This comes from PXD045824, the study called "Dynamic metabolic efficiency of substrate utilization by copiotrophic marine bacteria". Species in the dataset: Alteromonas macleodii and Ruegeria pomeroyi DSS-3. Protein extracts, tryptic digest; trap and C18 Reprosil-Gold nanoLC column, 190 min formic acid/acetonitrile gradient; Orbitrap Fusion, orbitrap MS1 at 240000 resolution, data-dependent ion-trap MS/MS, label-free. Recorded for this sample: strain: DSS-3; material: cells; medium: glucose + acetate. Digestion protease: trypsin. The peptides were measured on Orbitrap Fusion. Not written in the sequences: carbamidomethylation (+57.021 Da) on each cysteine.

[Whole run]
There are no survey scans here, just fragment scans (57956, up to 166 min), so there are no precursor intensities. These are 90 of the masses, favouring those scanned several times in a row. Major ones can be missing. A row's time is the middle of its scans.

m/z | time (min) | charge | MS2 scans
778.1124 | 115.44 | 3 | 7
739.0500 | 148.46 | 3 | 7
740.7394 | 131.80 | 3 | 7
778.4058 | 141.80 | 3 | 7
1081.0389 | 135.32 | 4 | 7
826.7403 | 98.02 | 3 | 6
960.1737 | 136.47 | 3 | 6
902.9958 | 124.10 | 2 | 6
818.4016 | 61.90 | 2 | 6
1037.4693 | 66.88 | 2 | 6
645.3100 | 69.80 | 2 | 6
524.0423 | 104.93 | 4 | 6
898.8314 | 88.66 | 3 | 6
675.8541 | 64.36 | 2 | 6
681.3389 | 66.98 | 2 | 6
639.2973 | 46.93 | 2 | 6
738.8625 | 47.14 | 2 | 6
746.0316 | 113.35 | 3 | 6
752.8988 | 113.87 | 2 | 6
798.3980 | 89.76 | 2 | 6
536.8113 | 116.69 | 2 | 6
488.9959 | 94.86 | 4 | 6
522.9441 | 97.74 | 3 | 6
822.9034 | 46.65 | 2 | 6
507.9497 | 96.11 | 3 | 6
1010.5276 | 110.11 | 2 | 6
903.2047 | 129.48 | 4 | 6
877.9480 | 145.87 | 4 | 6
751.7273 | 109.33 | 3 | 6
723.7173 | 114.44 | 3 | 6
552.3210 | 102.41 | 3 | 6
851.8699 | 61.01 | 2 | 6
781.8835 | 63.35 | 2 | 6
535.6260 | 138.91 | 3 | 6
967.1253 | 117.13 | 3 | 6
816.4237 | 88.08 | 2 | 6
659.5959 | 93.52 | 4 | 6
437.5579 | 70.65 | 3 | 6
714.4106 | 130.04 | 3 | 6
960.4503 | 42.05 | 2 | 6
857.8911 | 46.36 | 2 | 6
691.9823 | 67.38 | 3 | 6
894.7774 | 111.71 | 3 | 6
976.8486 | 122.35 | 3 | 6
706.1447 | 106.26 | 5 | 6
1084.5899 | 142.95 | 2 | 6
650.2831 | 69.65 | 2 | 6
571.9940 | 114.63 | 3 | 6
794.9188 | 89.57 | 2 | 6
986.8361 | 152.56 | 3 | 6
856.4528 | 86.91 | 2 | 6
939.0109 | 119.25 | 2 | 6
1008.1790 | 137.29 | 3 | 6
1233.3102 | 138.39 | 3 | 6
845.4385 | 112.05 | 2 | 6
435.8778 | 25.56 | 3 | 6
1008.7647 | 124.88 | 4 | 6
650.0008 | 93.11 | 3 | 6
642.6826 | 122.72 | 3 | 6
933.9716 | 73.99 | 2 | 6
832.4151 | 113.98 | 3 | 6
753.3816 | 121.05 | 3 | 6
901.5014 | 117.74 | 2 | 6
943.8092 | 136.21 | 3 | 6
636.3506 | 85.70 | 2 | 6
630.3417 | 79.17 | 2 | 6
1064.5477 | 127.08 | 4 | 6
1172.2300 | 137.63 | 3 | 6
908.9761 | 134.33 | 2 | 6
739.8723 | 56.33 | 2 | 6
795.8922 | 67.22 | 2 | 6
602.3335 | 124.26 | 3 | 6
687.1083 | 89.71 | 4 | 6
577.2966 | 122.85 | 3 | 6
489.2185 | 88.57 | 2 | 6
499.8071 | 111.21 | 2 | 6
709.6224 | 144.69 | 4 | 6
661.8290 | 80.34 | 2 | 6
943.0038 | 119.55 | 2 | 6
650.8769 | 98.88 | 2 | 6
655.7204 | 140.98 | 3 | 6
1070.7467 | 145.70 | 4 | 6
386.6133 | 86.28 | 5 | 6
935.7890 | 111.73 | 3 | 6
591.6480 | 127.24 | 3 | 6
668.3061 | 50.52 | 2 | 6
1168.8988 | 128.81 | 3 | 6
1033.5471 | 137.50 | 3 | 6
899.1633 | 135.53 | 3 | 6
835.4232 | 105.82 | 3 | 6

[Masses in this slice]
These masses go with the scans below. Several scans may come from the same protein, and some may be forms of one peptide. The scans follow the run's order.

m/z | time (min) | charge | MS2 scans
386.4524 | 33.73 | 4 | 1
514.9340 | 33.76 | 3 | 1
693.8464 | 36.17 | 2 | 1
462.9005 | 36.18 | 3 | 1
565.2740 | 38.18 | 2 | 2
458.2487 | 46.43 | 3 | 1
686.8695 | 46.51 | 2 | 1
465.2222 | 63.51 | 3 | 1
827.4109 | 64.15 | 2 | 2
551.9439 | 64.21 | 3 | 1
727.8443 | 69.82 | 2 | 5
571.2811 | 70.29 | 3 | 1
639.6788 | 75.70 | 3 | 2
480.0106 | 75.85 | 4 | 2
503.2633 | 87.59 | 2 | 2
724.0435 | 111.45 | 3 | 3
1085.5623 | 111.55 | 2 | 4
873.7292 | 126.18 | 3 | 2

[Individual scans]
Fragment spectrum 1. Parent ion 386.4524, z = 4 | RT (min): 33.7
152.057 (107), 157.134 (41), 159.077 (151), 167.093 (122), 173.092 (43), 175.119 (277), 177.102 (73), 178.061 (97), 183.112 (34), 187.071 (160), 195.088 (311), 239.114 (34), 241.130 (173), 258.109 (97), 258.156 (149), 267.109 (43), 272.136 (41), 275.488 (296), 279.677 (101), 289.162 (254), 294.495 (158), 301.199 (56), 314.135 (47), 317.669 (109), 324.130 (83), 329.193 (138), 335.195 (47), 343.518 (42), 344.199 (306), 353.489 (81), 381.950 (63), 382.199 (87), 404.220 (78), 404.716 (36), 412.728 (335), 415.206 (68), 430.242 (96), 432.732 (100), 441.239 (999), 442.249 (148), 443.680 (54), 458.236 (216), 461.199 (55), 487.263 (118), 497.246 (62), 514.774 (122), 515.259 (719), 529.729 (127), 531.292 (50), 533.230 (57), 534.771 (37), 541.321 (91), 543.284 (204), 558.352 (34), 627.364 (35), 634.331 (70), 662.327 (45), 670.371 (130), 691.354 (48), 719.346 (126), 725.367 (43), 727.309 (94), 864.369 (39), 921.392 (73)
Rank 1: TRAEGFGHEVQRR, 99%
Source protein: Glutamyl-tRNA(Gln) amidotransferase subunit A (gatA, Q5LP80)
Fragment assignments:
175.119: y1
558.352: y4
279.677: y4++
344.199: y5++
412.728: y6++
275.488: y6+++
441.239: y7++
294.495: y7+++
514.774: y8++
343.518: y8+++
543.284: y9++
258.156: b2
329.193: b3
458.236: b4
515.259: b5
662.327: b6
719.346: b7
442.249: y3-NH3
541.321: y4-NH3
335.195: y5-H2O++
534.771: y9-NH3++
241.130: b2-NH3
497.246: b5-H2O
301.199: a3
430.242: a4
487.263: a5
634.331: a6
691.354: a7
381.950: p-H2O++++
382.199: p-NH3++++
159.077: int EG-CO
167.093: int GH-CO
187.071: int EG
195.088: int GH
239.114: int HE-CO
258.109: int AEG
267.109: int HE
324.130: int GHE

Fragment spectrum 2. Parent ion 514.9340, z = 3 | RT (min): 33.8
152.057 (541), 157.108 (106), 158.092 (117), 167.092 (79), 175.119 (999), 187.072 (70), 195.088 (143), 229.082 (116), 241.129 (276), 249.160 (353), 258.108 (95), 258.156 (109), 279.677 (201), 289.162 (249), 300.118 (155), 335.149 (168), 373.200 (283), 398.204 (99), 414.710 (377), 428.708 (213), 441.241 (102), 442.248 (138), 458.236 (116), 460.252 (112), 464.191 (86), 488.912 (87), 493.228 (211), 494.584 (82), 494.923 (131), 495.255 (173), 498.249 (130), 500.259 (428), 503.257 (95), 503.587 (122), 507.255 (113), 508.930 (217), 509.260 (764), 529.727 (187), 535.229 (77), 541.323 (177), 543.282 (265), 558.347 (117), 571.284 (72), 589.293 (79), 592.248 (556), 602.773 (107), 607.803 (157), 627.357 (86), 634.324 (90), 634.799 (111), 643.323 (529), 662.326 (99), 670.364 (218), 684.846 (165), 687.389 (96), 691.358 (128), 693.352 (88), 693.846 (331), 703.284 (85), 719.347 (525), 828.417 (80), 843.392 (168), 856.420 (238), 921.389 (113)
The same neutral mass as scan 1, in a different charge state and at about the same time. Recurring here: that scan's b4, b6, b7, y1, y4, y4++, y7++ and y9++.
Rank 1: TRAEGFGHEVQRR, 99%
Source protein: Glutamyl-tRNA(Gln) amidotransferase subunit A (gatA, Q5LP80)
Fragment assignments:
175.119: y1
558.347: y4
279.677: y4++
687.389: y5
441.241: y7++
543.282: y9++
607.803: y10++
643.323: y11++
258.156: b2
458.236: b4
662.326: b6
719.347: b7
428.708: b8++
493.228: b9++
684.846: b12++
157.108: y1-H2O
158.092: y1-NH3
442.248: y3-NH3
541.323: y4-NH3
670.364: y5-NH3
634.324: y11-H2O++
241.129: b2-NH3
508.930: p-H2O+++
509.260: p-NH3+++
167.092: int GH-CO
187.072: int EG
195.088: int GH
258.108: int AEG

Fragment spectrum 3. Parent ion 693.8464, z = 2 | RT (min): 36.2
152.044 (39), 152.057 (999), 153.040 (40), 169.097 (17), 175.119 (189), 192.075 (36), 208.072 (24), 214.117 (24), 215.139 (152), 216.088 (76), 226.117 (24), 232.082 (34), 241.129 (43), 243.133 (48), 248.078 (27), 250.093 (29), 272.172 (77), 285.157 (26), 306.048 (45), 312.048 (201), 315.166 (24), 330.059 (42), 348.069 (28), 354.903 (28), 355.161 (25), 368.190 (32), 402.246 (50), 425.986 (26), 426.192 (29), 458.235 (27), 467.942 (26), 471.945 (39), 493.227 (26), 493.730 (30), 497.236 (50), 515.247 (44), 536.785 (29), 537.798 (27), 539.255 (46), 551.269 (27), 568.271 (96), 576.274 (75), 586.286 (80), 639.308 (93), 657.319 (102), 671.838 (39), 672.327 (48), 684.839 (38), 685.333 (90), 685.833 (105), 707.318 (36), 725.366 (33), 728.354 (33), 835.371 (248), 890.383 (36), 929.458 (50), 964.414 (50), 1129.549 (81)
Compared with scan 2, this peptide measures about 156.10 Da lighter. Recurring here: scan 2's b4, b9++ and y1. Moved by the same mass: that scan's y4 to 402.246 (y3 here).
Rank 1: TRAEGFGHEVQR, 99%
Source protein: Glutamyl-tRNA(Gln) amidotransferase subunit A (gatA, Q5LP80)
Fragment assignments:
175.119: y1
402.246: y3
725.366: y6
929.458: y8
1129.549: y10
458.235: b4
493.227: b9++
241.129: b2-NH3
684.839: p-H2O++
685.333: p-NH3++
493.730: b9++ M+1
685.833: p-NH3++ M+1

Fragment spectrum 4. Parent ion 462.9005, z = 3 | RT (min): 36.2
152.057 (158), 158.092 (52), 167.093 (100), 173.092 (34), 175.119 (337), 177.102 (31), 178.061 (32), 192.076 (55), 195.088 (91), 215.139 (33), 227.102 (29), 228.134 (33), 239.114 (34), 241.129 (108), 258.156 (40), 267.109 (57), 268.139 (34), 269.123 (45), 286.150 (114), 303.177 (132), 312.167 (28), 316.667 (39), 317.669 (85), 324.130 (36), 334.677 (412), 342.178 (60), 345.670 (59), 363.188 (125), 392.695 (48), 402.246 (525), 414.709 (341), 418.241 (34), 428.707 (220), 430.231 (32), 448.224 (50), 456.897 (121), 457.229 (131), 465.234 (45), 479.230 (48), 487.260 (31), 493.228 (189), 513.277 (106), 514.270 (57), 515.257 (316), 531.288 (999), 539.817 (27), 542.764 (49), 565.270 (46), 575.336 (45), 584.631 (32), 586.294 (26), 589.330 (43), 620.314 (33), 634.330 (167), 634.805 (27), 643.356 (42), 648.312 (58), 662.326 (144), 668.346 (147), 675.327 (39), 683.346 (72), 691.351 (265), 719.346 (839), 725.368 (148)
Same neutral mass as scan 3, at another charge and at about the same time. The peaks in common include that scan's b9++, y1, y3 and y6.
Rank 1: TRAEGFGHEVQR, 99%
Source protein: Glutamyl-tRNA(Gln) amidotransferase subunit A (gatA, Q5LP80)
Fragment assignments:
175.119: y1
303.177: y2
402.246: y3
531.288: y4
668.346: y5
334.677: y5++
725.368: y6
363.188: y6++
465.234: y8++
565.270: y10++
258.156: b2
515.257: b5
662.326: b6
719.346: b7
428.707: b8++
493.228: b9++
542.764: b10++
158.092: y1-NH3
286.150: y2-NH3
513.277: y4-H2O
634.805: y11-NH3++
241.129: b2-NH3
312.167: b3-NH3
487.260: a5
634.330: a6
691.351: a7
456.897: p-H2O+++
457.229: p-NH3+++
167.093: int GH-CO
195.088: int GH
228.134: int VQ
239.114: int HE-CO
267.109: int HE
324.130: int GHE

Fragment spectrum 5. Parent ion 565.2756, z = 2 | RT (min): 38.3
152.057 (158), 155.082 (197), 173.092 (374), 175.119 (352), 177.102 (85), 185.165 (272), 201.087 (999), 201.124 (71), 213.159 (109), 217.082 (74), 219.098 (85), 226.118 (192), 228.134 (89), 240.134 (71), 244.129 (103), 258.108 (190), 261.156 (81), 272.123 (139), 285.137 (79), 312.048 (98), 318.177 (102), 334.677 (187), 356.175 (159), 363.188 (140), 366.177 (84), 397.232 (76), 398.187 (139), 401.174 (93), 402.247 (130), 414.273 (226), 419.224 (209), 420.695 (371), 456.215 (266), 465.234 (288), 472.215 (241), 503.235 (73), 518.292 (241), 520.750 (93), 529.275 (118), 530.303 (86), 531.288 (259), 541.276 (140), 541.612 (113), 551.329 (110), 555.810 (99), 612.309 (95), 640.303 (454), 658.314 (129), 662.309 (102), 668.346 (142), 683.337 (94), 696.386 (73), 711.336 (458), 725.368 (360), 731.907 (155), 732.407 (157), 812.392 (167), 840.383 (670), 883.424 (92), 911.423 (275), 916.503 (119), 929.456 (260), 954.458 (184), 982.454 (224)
Compared with scan 3, this peptide measures about 257.14 Da lighter. Shared peaks include scan 3's y1, y3, y6 and y8. Shifted by that mass: scan 3's b4 to 201.087 (b2 here).
Rank 1: AEGFGHEVQR, 90%
Source protein: Glutamyl-tRNA(Gln) amidotransferase subunit A (gatA, Q5LP80)
Fragment assignments:
175.119: y1
402.247: y3
531.288: y4
668.346: y5
334.677: y5++
725.368: y6
363.188: y6++
929.456: y8
465.234: y8++
201.087: b2
258.108: b3
520.750: y9-H2O++
173.092: a2
366.177: int HEV

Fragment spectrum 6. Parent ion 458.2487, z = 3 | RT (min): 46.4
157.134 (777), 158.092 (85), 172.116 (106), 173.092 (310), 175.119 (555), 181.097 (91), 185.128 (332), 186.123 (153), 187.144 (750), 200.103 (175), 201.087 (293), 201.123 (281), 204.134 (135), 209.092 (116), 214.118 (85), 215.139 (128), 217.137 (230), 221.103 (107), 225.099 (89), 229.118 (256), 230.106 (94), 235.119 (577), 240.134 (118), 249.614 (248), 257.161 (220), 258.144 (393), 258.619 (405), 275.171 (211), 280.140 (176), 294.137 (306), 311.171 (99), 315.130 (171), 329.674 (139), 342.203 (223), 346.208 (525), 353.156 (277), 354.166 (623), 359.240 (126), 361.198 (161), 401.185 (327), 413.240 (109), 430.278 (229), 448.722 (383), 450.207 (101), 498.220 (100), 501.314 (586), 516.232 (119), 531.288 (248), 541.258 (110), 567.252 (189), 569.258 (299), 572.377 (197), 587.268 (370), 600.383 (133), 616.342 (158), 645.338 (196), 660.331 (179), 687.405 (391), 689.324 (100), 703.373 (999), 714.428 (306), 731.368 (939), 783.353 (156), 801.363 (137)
Rank 1: HPHSGAVDLLAQK, 99%
Source protein: Aspartate carbamoyltransferase catalytic subunit (pyrB, Q5LX75)
Fragment assignments:
275.171: y2
346.208: y3
572.377: y5
687.405: y6
235.119: b2
230.106: b4++
516.232: b5
258.619: b5++
587.268: b6
294.137: b6++
801.363: b8
401.185: b8++
257.161: y2-H2O
258.144: y2-NH3
354.166: b3-H2O
221.103: b4-H2O++
498.220: b5-H2O
249.614: b5-H2O++
569.258: b6-H2O
783.353: b8-H2O
448.722: b9-H2O++
342.203: int DLL
353.156: int HSGA
413.240: int DLLA
450.207: int PHSGA
Likely interfering peptide: AENVAAAIR [z=2] - y1 175.119, b2 201.087, b3 315.130, y3 359.240, y4 430.278, y5 501.314, y6 600.383, y7 714.428

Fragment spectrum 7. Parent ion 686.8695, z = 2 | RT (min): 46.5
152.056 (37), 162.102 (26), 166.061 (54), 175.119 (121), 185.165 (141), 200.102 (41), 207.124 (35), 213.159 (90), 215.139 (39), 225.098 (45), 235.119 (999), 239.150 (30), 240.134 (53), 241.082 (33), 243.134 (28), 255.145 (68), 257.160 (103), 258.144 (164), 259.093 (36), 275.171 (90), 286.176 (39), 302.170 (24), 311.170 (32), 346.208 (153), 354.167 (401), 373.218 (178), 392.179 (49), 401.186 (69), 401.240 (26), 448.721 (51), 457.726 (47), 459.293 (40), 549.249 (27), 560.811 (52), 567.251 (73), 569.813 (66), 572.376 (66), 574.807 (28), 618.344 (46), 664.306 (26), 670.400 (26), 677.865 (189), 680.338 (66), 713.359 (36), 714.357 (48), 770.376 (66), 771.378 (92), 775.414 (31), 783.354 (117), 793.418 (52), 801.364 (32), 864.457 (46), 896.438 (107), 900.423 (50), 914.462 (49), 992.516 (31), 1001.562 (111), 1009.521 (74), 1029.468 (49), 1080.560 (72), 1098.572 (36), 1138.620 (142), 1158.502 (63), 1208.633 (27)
The same neutral mass as scan 6, in a different charge state and at about the same time. Shared peaks include scan 6's b2, b8, b8++, y2, y3 and y5.
Rank 1: HPHSGAVDLLAQK, 99%
Source protein: Aspartate carbamoyltransferase catalytic subunit (pyrB, Q5LX75)
Fragment assignments:
275.171: y2
346.208: y3
459.293: y4
572.376: y5
1001.562: y10
1138.620: y11
569.813: y11++
618.344: y12++
235.119: b2
801.364: b8
401.186: b8++
457.726: b9++
1098.572: b11
257.160: y2-H2O
258.144: y2-NH3
560.811: y11-H2O++
354.167: b3-H2O
783.354: b8-H2O
392.179: b8-H2O++
896.438: b9-H2O
448.721: b9-H2O++
1009.521: b10-H2O
1080.560: b11-H2O
207.124: a2
677.865: p-H2O++
200.102: int AQ
225.098: int HS

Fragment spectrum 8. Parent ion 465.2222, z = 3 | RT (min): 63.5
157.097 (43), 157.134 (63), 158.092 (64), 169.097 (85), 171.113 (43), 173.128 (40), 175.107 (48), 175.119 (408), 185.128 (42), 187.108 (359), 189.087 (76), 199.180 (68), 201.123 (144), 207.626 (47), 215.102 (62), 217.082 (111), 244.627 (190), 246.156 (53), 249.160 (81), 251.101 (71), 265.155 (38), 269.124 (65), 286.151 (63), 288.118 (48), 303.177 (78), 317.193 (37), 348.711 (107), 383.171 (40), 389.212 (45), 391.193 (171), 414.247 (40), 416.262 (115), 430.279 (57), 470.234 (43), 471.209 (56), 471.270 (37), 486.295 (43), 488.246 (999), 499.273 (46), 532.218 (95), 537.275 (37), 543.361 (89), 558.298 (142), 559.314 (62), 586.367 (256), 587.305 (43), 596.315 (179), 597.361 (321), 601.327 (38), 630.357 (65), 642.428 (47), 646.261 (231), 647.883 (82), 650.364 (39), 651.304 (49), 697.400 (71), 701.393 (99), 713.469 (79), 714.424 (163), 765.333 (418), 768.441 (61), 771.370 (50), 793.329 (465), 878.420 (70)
Rank 1: ERMDGGFIPSER, 99%
Source protein: Aspartate carbamoyltransferase catalytic subunit (pyrB, Q5LX75)
Fragment assignments:
175.119: y1
391.193: y3
488.246: y4
244.627: y4++
601.327: y5
286.151: b2
532.218: b4
646.261: b6
793.329: b7
158.092: y1-NH3
470.234: y4-H2O
269.124: b2-NH3
765.333: a7
Likely interfering peptide: TTGIRVPLSGPAAR [z=3] - y2 246.156, y3 317.193, y4 414.247, y5 471.270, y6 558.298, y8 768.441

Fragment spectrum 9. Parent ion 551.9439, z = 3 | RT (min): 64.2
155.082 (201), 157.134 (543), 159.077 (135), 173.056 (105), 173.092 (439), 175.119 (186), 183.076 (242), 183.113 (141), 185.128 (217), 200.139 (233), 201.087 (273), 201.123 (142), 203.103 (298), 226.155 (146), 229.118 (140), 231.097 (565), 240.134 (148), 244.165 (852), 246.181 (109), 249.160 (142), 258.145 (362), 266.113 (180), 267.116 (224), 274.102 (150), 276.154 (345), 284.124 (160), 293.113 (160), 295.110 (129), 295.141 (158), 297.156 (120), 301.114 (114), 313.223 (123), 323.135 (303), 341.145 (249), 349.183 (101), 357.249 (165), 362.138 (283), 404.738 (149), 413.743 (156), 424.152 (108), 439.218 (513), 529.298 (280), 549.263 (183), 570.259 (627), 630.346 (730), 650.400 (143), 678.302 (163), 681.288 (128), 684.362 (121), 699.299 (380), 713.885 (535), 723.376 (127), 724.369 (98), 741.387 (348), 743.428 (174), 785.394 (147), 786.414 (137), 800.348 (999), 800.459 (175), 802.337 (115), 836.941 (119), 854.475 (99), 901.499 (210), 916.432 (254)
Rank 1: AKLAQGDGITEMYEK, 99%
Source protein: Glutamyl-tRNA(Gln) amidotransferase subunit A (gatA, Q5LP80)
Fragment assignments:
276.154: y2
439.218: y3
570.259: y4
699.299: y5
800.348: y6
200.139: b2
313.223: b3
684.362: b7
741.387: b8
854.475: b9
258.145: y2-H2O
681.288: y5-H2O
341.145: y5-H2O++
183.113: b2-NH3
723.376: b8-H2O
301.114: int QGD
362.138: int TEM
424.152: int EMY

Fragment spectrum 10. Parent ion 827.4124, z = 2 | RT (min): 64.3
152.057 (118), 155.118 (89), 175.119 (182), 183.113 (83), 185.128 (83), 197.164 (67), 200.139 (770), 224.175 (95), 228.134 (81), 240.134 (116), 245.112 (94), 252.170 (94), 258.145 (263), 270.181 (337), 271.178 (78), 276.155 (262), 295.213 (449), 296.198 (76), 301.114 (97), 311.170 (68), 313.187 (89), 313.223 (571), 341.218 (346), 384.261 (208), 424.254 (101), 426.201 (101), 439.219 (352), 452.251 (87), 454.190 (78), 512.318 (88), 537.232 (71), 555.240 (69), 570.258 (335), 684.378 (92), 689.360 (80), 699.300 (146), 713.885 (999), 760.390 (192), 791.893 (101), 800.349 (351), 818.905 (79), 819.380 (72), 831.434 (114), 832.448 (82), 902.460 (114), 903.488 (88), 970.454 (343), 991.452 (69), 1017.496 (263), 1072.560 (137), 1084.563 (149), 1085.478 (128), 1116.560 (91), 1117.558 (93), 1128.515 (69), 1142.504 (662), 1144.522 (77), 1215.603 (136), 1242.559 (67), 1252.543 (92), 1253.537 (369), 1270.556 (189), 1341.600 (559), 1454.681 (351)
Same neutral mass as scan 9, in a different charge state and at about the same time. Shared peaks include that scan's b2, b3, y2, y3, y4, y5 and y6.
Rank 1: AKLAQGDGITEMYEK, 99%
Source protein: Glutamyl-tRNA(Gln) amidotransferase subunit A (gatA, Q5LP80)
Fragment assignments:
276.155: y2
439.219: y3
570.258: y4
699.300: y5
800.349: y6
970.454: y8
1085.478: y9
1142.504: y10
1270.556: y11
1341.600: y12
1454.681: y13
791.893: y14++
200.139: b2
313.223: b3
384.261: b4
512.318: b5
1084.563: b11
1215.603: b12
258.145: y2-H2O
1252.543: y11-H2O
1253.537: y11-NH3
183.113: b2-NH3
295.213: b3-H2O
296.198: b3-NH3
818.905: p-NH3++
185.128: int LA
301.114: int QGD
313.187: int LAQ
Likely interfering peptide: ADSTCVDAAAATAAAER [z=2] - y1 175.119, y7 689.360, y8 760.390, y9 831.434, y11 1017.496, y12 1116.560

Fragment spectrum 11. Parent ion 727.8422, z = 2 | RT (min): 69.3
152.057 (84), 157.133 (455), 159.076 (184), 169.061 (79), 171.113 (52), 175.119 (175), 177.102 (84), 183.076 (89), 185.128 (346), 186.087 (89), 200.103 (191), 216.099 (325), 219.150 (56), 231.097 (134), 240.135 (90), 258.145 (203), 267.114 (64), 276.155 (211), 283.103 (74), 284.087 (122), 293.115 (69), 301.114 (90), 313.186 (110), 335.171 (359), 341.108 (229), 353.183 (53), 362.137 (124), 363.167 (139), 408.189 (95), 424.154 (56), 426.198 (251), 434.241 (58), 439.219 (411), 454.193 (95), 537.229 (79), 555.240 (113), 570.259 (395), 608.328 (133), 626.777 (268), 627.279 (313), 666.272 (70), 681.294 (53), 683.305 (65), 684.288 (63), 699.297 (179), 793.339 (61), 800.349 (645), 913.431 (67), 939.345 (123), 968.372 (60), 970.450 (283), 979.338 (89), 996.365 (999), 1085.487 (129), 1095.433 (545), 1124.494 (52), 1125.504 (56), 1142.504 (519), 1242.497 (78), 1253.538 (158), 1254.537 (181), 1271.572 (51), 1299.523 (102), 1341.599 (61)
Against scan 9, the neutral mass is about 199.14 Da lighter. Recurring here: that scan's y2, y3, y4, y5 and y6.
Rank 1: LAQGDGITEMYEK, 99%
Source protein: Glutamyl-tRNA(Gln) amidotransferase subunit A (gatA, Q5LP80)
Fragment assignments:
276.155: y2
439.219: y3
570.259: y4
699.297: y5
800.349: y6
913.431: y7
970.450: y8
1085.487: y9
1142.504: y10
1341.599: y12
185.128: b2
313.186: b3
258.145: y2-H2O
681.294: y5-H2O
1124.494: y10-H2O
1253.538: y11-NH3
626.777: y11-H2O++
353.183: b4-NH3
157.133: a2
171.113: int GI
186.087: int QG
200.103: int AQ
231.097: int TE
293.115: int YE
301.114: int QGD
362.137: int TEM
424.154: int EMY
627.279: y11-H2O++ M+1
1125.504: y10-H2O M+1
1254.537: y11-NH3 M+1

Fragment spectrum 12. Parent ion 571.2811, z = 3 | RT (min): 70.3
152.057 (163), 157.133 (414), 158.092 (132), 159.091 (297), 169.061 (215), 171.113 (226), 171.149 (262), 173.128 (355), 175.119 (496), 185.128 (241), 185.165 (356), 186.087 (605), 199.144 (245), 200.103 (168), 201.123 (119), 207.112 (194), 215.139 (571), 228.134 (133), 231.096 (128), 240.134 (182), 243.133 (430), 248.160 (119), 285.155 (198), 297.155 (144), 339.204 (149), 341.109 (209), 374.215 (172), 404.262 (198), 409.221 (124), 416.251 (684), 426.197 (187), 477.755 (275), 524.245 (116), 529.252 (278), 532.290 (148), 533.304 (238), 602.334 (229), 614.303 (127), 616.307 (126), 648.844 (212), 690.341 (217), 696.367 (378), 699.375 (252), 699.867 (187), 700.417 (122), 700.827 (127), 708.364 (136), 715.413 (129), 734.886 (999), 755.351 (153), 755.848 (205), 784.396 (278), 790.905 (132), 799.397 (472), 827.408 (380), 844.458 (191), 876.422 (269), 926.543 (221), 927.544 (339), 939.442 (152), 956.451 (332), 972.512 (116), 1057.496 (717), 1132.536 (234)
Relative to scan 11, the neutral mass is about 257.15 Da heavier. Shared peaks include scan 11's b2. Shifted by that mass: scan 11's y2 to 533.304 (y4 here), y3 to 696.367 (y5 here), y4 to 827.408 (y6 here), y5 to 956.451 (y7 here), y6 to 1057.496 (y8 here).
Rank 1: LAQGDGITEMYEKTR, 99%
Source protein: Glutamyl-tRNA(Gln) amidotransferase subunit A (gatA, Q5LP80)
Fragment assignments:
175.119: y1
404.262: y3
533.304: y4
696.367: y5
827.408: y6
956.451: y7
1057.496: y8
529.252: y8++
614.303: y10++
185.128: b2
158.092: y1-NH3
755.351: y13-H2O++
755.848: y13-NH3++
524.245: b6-H2O
157.133: a2
Likely interfering peptide: AVQEIWPATK [z=2] - b2 171.113, y2 248.160, y4 416.251, y6 715.413, y7 844.458, y8 972.512

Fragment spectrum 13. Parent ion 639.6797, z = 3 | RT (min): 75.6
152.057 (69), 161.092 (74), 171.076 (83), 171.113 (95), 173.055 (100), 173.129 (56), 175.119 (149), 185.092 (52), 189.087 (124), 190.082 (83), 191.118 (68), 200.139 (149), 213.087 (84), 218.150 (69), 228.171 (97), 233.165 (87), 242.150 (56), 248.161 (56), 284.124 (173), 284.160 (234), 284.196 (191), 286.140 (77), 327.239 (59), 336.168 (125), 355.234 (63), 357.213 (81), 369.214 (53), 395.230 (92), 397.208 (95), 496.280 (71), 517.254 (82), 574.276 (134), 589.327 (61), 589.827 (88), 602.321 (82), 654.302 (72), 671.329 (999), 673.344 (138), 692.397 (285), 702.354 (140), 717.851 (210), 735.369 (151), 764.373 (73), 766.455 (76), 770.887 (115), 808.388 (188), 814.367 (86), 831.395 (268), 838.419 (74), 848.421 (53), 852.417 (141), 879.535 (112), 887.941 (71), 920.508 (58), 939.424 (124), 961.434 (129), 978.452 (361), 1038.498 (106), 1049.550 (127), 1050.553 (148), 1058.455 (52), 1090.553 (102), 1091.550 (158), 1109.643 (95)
Rank 1: LGLAKPDAIVMHPGPMNR, 99%
Source protein: Aspartate carbamoyltransferase catalytic subunit (pyrB, Q5LX75)
Fragment assignments:
175.119: y1
517.254: y4
574.276: y5
671.329: y6
336.168: y6++
808.388: y7
939.424: y8
1038.498: y9
717.851: y13++
171.113: b2
284.196: b3
355.234: b4
879.535: b9
1109.643: b11
654.302: y6-NH3
233.165: b5-H2O++
327.239: a4
242.150: int GLA
284.124: int PDA
397.208: int PDAI

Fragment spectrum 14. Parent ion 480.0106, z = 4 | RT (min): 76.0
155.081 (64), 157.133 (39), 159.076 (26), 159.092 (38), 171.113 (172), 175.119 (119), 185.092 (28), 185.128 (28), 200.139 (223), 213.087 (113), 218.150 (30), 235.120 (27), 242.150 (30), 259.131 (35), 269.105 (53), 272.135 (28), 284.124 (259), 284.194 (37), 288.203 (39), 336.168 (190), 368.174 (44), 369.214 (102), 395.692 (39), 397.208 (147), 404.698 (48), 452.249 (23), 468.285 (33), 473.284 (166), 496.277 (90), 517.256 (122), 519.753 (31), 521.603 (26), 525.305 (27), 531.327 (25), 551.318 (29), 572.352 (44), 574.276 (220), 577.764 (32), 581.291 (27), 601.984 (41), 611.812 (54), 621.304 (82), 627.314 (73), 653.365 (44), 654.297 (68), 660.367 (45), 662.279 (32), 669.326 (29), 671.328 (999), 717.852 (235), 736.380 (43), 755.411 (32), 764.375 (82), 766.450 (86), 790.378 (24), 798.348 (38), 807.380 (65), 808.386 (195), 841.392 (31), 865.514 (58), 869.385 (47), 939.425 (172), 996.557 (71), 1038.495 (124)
The same neutral mass as scan 13, in a different charge state and at about the same time. Shared peaks include scan 13's y4, y5, y6, y6++, y7, y8, y9 and y13++.
Rank 1: LGLAKPDAIVMHPGPMNR, 99%
Source protein: Aspartate carbamoyltransferase catalytic subunit (pyrB, Q5LX75)
Fragment assignments:
175.119: y1
517.256: y4
259.131: y4++
574.276: y5
671.328: y6
336.168: y6++
808.386: y7
404.698: y7++
939.425: y8
1038.495: y9
519.753: y9++
611.812: y11++
669.326: y12++
717.852: y13++
521.603: y14+++
601.984: y17+++
171.113: b2
284.194: b3
766.450: b8
272.135: y2-NH3
654.297: y6-NH3
155.081: int PG
157.133: int LA-CO
185.092: int PD-CO
185.128: int LA
200.139: int AK
213.087: int PD
235.120: int HP
242.150: int GLA
269.105: int MH
284.124: int PDA
368.174: int VMH
397.208: int PDAI
496.277: int PDAIV
627.314: int PDAIVM

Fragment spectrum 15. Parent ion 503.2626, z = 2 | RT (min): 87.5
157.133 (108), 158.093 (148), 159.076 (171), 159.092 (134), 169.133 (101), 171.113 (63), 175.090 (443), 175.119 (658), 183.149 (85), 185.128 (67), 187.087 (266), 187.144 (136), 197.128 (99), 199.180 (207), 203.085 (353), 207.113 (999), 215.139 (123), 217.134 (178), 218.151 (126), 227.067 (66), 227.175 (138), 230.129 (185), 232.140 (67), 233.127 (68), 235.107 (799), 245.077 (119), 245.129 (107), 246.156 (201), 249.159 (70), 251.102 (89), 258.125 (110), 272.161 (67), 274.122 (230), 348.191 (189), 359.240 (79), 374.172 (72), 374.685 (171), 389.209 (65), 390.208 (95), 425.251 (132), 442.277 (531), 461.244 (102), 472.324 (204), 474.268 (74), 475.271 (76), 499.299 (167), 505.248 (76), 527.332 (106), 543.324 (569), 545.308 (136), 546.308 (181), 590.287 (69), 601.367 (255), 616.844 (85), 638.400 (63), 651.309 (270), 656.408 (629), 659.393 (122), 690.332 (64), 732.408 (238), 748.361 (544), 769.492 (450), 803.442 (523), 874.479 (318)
Rank 1: MAAMELLAR, 99%
Source protein: Aspartate carbamoyltransferase catalytic subunit (pyrB, Q5LX75)
Fragment assignments:
175.119: y1
246.156: y2
359.240: y3
472.324: y4
601.367: y5
732.408: y6
803.442: y7
874.479: y8
203.085: b2
274.122: b3
158.093: y1-NH3
175.090: a2
374.172: int MEL
Likely interfering peptide: AYLLTPLGR [z=2] - y2 232.140, b2 235.107, b3 348.191, y4 442.277, y5 543.324, y6 656.408, y7 769.492

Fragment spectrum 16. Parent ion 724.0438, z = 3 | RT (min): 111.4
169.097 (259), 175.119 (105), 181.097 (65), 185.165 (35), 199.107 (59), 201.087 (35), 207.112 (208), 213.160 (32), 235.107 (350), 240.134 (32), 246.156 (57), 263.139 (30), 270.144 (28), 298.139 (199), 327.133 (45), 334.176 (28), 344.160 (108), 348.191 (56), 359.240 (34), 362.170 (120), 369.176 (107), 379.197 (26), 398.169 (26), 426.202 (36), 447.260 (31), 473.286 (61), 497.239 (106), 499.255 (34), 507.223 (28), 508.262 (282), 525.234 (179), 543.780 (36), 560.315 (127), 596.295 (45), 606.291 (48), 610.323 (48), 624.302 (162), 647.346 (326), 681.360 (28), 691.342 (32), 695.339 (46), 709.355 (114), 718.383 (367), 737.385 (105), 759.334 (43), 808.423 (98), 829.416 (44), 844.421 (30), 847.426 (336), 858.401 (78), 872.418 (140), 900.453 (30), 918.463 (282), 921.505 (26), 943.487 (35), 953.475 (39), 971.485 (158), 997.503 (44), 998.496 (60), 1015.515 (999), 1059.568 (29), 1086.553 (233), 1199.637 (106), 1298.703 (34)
Rank 1: YALPTYYVIAPAEASSNLAR, 99%
Source protein: Glutamyl-tRNA(Gln) amidotransferase subunit A (gatA, Q5LP80)
Fragment assignments:
175.119: y1
246.156: y2
359.240: y3
473.286: y4
560.315: y5
647.346: y6
718.383: y7
847.426: y8
918.463: y9
1015.515: y10
508.262: y10++
1086.553: y11
543.780: y11++
1199.637: y12
1298.703: y13
235.107: b2
348.191: b3
709.355: b6
872.418: b7
971.485: b8
829.416: y8-H2O
900.453: y9-H2O
997.503: y10-H2O
998.496: y10-NH3
499.255: y10-H2O++
691.342: b6-H2O
953.475: b8-H2O
207.112: a2
681.360: a6
844.421: a7
943.487: a8
169.097: int AP
181.097: int PT-H2O
185.165: int VI-CO
199.107: int PT
201.087: int AE
213.160: int VI
240.134: int APA
263.139: int YV
298.139: int PAE
327.133: int YY
344.160: int PTY-H2O
362.170: int PTY
369.176: int APAE
426.202: int YYV
447.260: int YVIA
525.234: int PTYY
624.302: int PTYYV
737.385: int PTYYVI

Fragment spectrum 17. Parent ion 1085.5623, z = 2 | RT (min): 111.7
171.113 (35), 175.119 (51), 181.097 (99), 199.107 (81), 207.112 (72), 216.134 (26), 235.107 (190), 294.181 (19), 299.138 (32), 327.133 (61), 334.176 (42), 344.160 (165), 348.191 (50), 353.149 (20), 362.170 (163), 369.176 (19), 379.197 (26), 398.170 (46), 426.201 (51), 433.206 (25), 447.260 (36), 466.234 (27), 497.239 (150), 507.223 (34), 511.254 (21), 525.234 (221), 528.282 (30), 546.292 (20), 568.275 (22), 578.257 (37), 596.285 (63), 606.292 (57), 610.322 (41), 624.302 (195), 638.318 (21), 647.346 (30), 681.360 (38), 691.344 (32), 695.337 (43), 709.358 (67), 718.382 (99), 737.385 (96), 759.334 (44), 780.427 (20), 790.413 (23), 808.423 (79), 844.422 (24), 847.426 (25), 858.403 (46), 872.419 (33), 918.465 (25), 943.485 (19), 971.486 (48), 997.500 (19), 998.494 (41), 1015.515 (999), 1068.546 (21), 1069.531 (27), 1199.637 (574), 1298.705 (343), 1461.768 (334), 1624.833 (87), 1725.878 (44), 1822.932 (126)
The same neutral mass as scan 16, at another charge and at about the same time. Shared peaks include that scan's y1, y6, y7, y8, y9, y10, y12 and y13.
Rank 1: YALPTYYVIAPAEASSNLAR, 99%
Source protein: Glutamyl-tRNA(Gln) amidotransferase subunit A (gatA, Q5LP80)
Fragment assignments:
175.119: y1
647.346: y6
718.382: y7
847.426: y8
918.465: y9
1015.515: y10
1199.637: y12
1298.705: y13
1461.768: y14
1624.833: y15
1725.878: y16
1822.932: y17
235.107: b2
348.191: b3
546.292: b5
709.358: b6
872.419: b7
971.486: b8
997.500: y10-H2O
998.494: y10-NH3
1068.546: y11-H2O
1069.531: y11-NH3
528.282: b5-H2O
691.344: b6-H2O
207.112: a2
681.360: a6
844.422: a7
943.485: a8
171.113: int PT-CO
181.097: int PT-H2O
199.107: int PT
299.138: int YY-CO
327.133: int YY
344.160: int PTY-H2O
362.170: int PTY
369.176: int APAE
426.201: int YYV
447.260: int YVIA
525.234: int PTYY
624.302: int PTYYV
737.385: int PTYYVI

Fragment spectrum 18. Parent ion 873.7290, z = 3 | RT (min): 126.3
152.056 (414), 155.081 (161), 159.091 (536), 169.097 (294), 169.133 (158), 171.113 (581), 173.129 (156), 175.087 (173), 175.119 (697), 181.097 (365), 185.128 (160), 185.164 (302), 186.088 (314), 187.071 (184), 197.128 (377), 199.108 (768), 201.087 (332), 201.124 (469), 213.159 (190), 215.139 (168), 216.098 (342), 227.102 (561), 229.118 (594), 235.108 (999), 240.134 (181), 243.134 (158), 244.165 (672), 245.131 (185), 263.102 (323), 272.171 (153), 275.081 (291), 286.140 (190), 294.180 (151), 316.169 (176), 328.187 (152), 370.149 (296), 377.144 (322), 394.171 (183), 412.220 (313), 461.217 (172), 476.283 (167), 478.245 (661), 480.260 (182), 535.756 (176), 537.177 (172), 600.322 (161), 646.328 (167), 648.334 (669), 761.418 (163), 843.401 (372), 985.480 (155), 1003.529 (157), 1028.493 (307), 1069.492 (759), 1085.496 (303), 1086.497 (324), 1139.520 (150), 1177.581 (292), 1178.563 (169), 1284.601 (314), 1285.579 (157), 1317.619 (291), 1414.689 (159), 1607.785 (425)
Rank 1: no confident match

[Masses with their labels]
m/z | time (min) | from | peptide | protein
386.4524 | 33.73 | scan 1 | TRAEGFGHEVQRR | gatA
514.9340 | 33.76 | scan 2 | TRAEGFGHEVQRR | gatA
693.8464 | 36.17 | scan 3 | TRAEGFGHEVQR | gatA
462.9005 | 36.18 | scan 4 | TRAEGFGHEVQR | gatA
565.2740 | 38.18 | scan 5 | AEGFGHEVQR | gatA
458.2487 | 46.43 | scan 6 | HPHSGAVDLLAQK | pyrB
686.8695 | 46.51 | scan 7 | HPHSGAVDLLAQK | pyrB
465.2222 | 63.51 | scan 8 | ERMDGGFIPSER | pyrB
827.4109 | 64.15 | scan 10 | AKLAQGDGITEMYEK | gatA
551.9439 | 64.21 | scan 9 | AKLAQGDGITEMYEK | gatA
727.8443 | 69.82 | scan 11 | LAQGDGITEMYEK | gatA
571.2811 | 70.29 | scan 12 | LAQGDGITEMYEKTR | gatA
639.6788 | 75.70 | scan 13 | LGLAKPDAIVMHPGPMNR | pyrB
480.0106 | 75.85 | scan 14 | LGLAKPDAIVMHPGPMNR | pyrB
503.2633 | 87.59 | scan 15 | MAAMELLAR | pyrB
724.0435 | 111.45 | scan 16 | YALPTYYVIAPAEASSNLAR | gatA
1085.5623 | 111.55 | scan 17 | YALPTYYVIAPAEASSNLAR | gatA
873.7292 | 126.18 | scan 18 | unknown | -

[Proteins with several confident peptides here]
- Scans 1, 2, 3, 4, 5, 9, 10, 11, 12, 16 and 17: 7 peptides of Glutamyl-tRNA(Gln) amidotransferase subunit A (gatA, Q5LP80). These scans cover residues 309-328 and 338-365 of its 496 residues.
- Scans 6, 7, 8, 13, 14 and 15: 4 peptides of Aspartate carbamoyltransferase catalytic subunit (pyrB, Q5LX75). These scans cover residues 109-121, 227-238, 251-268 and 297-305 of its 311 residues.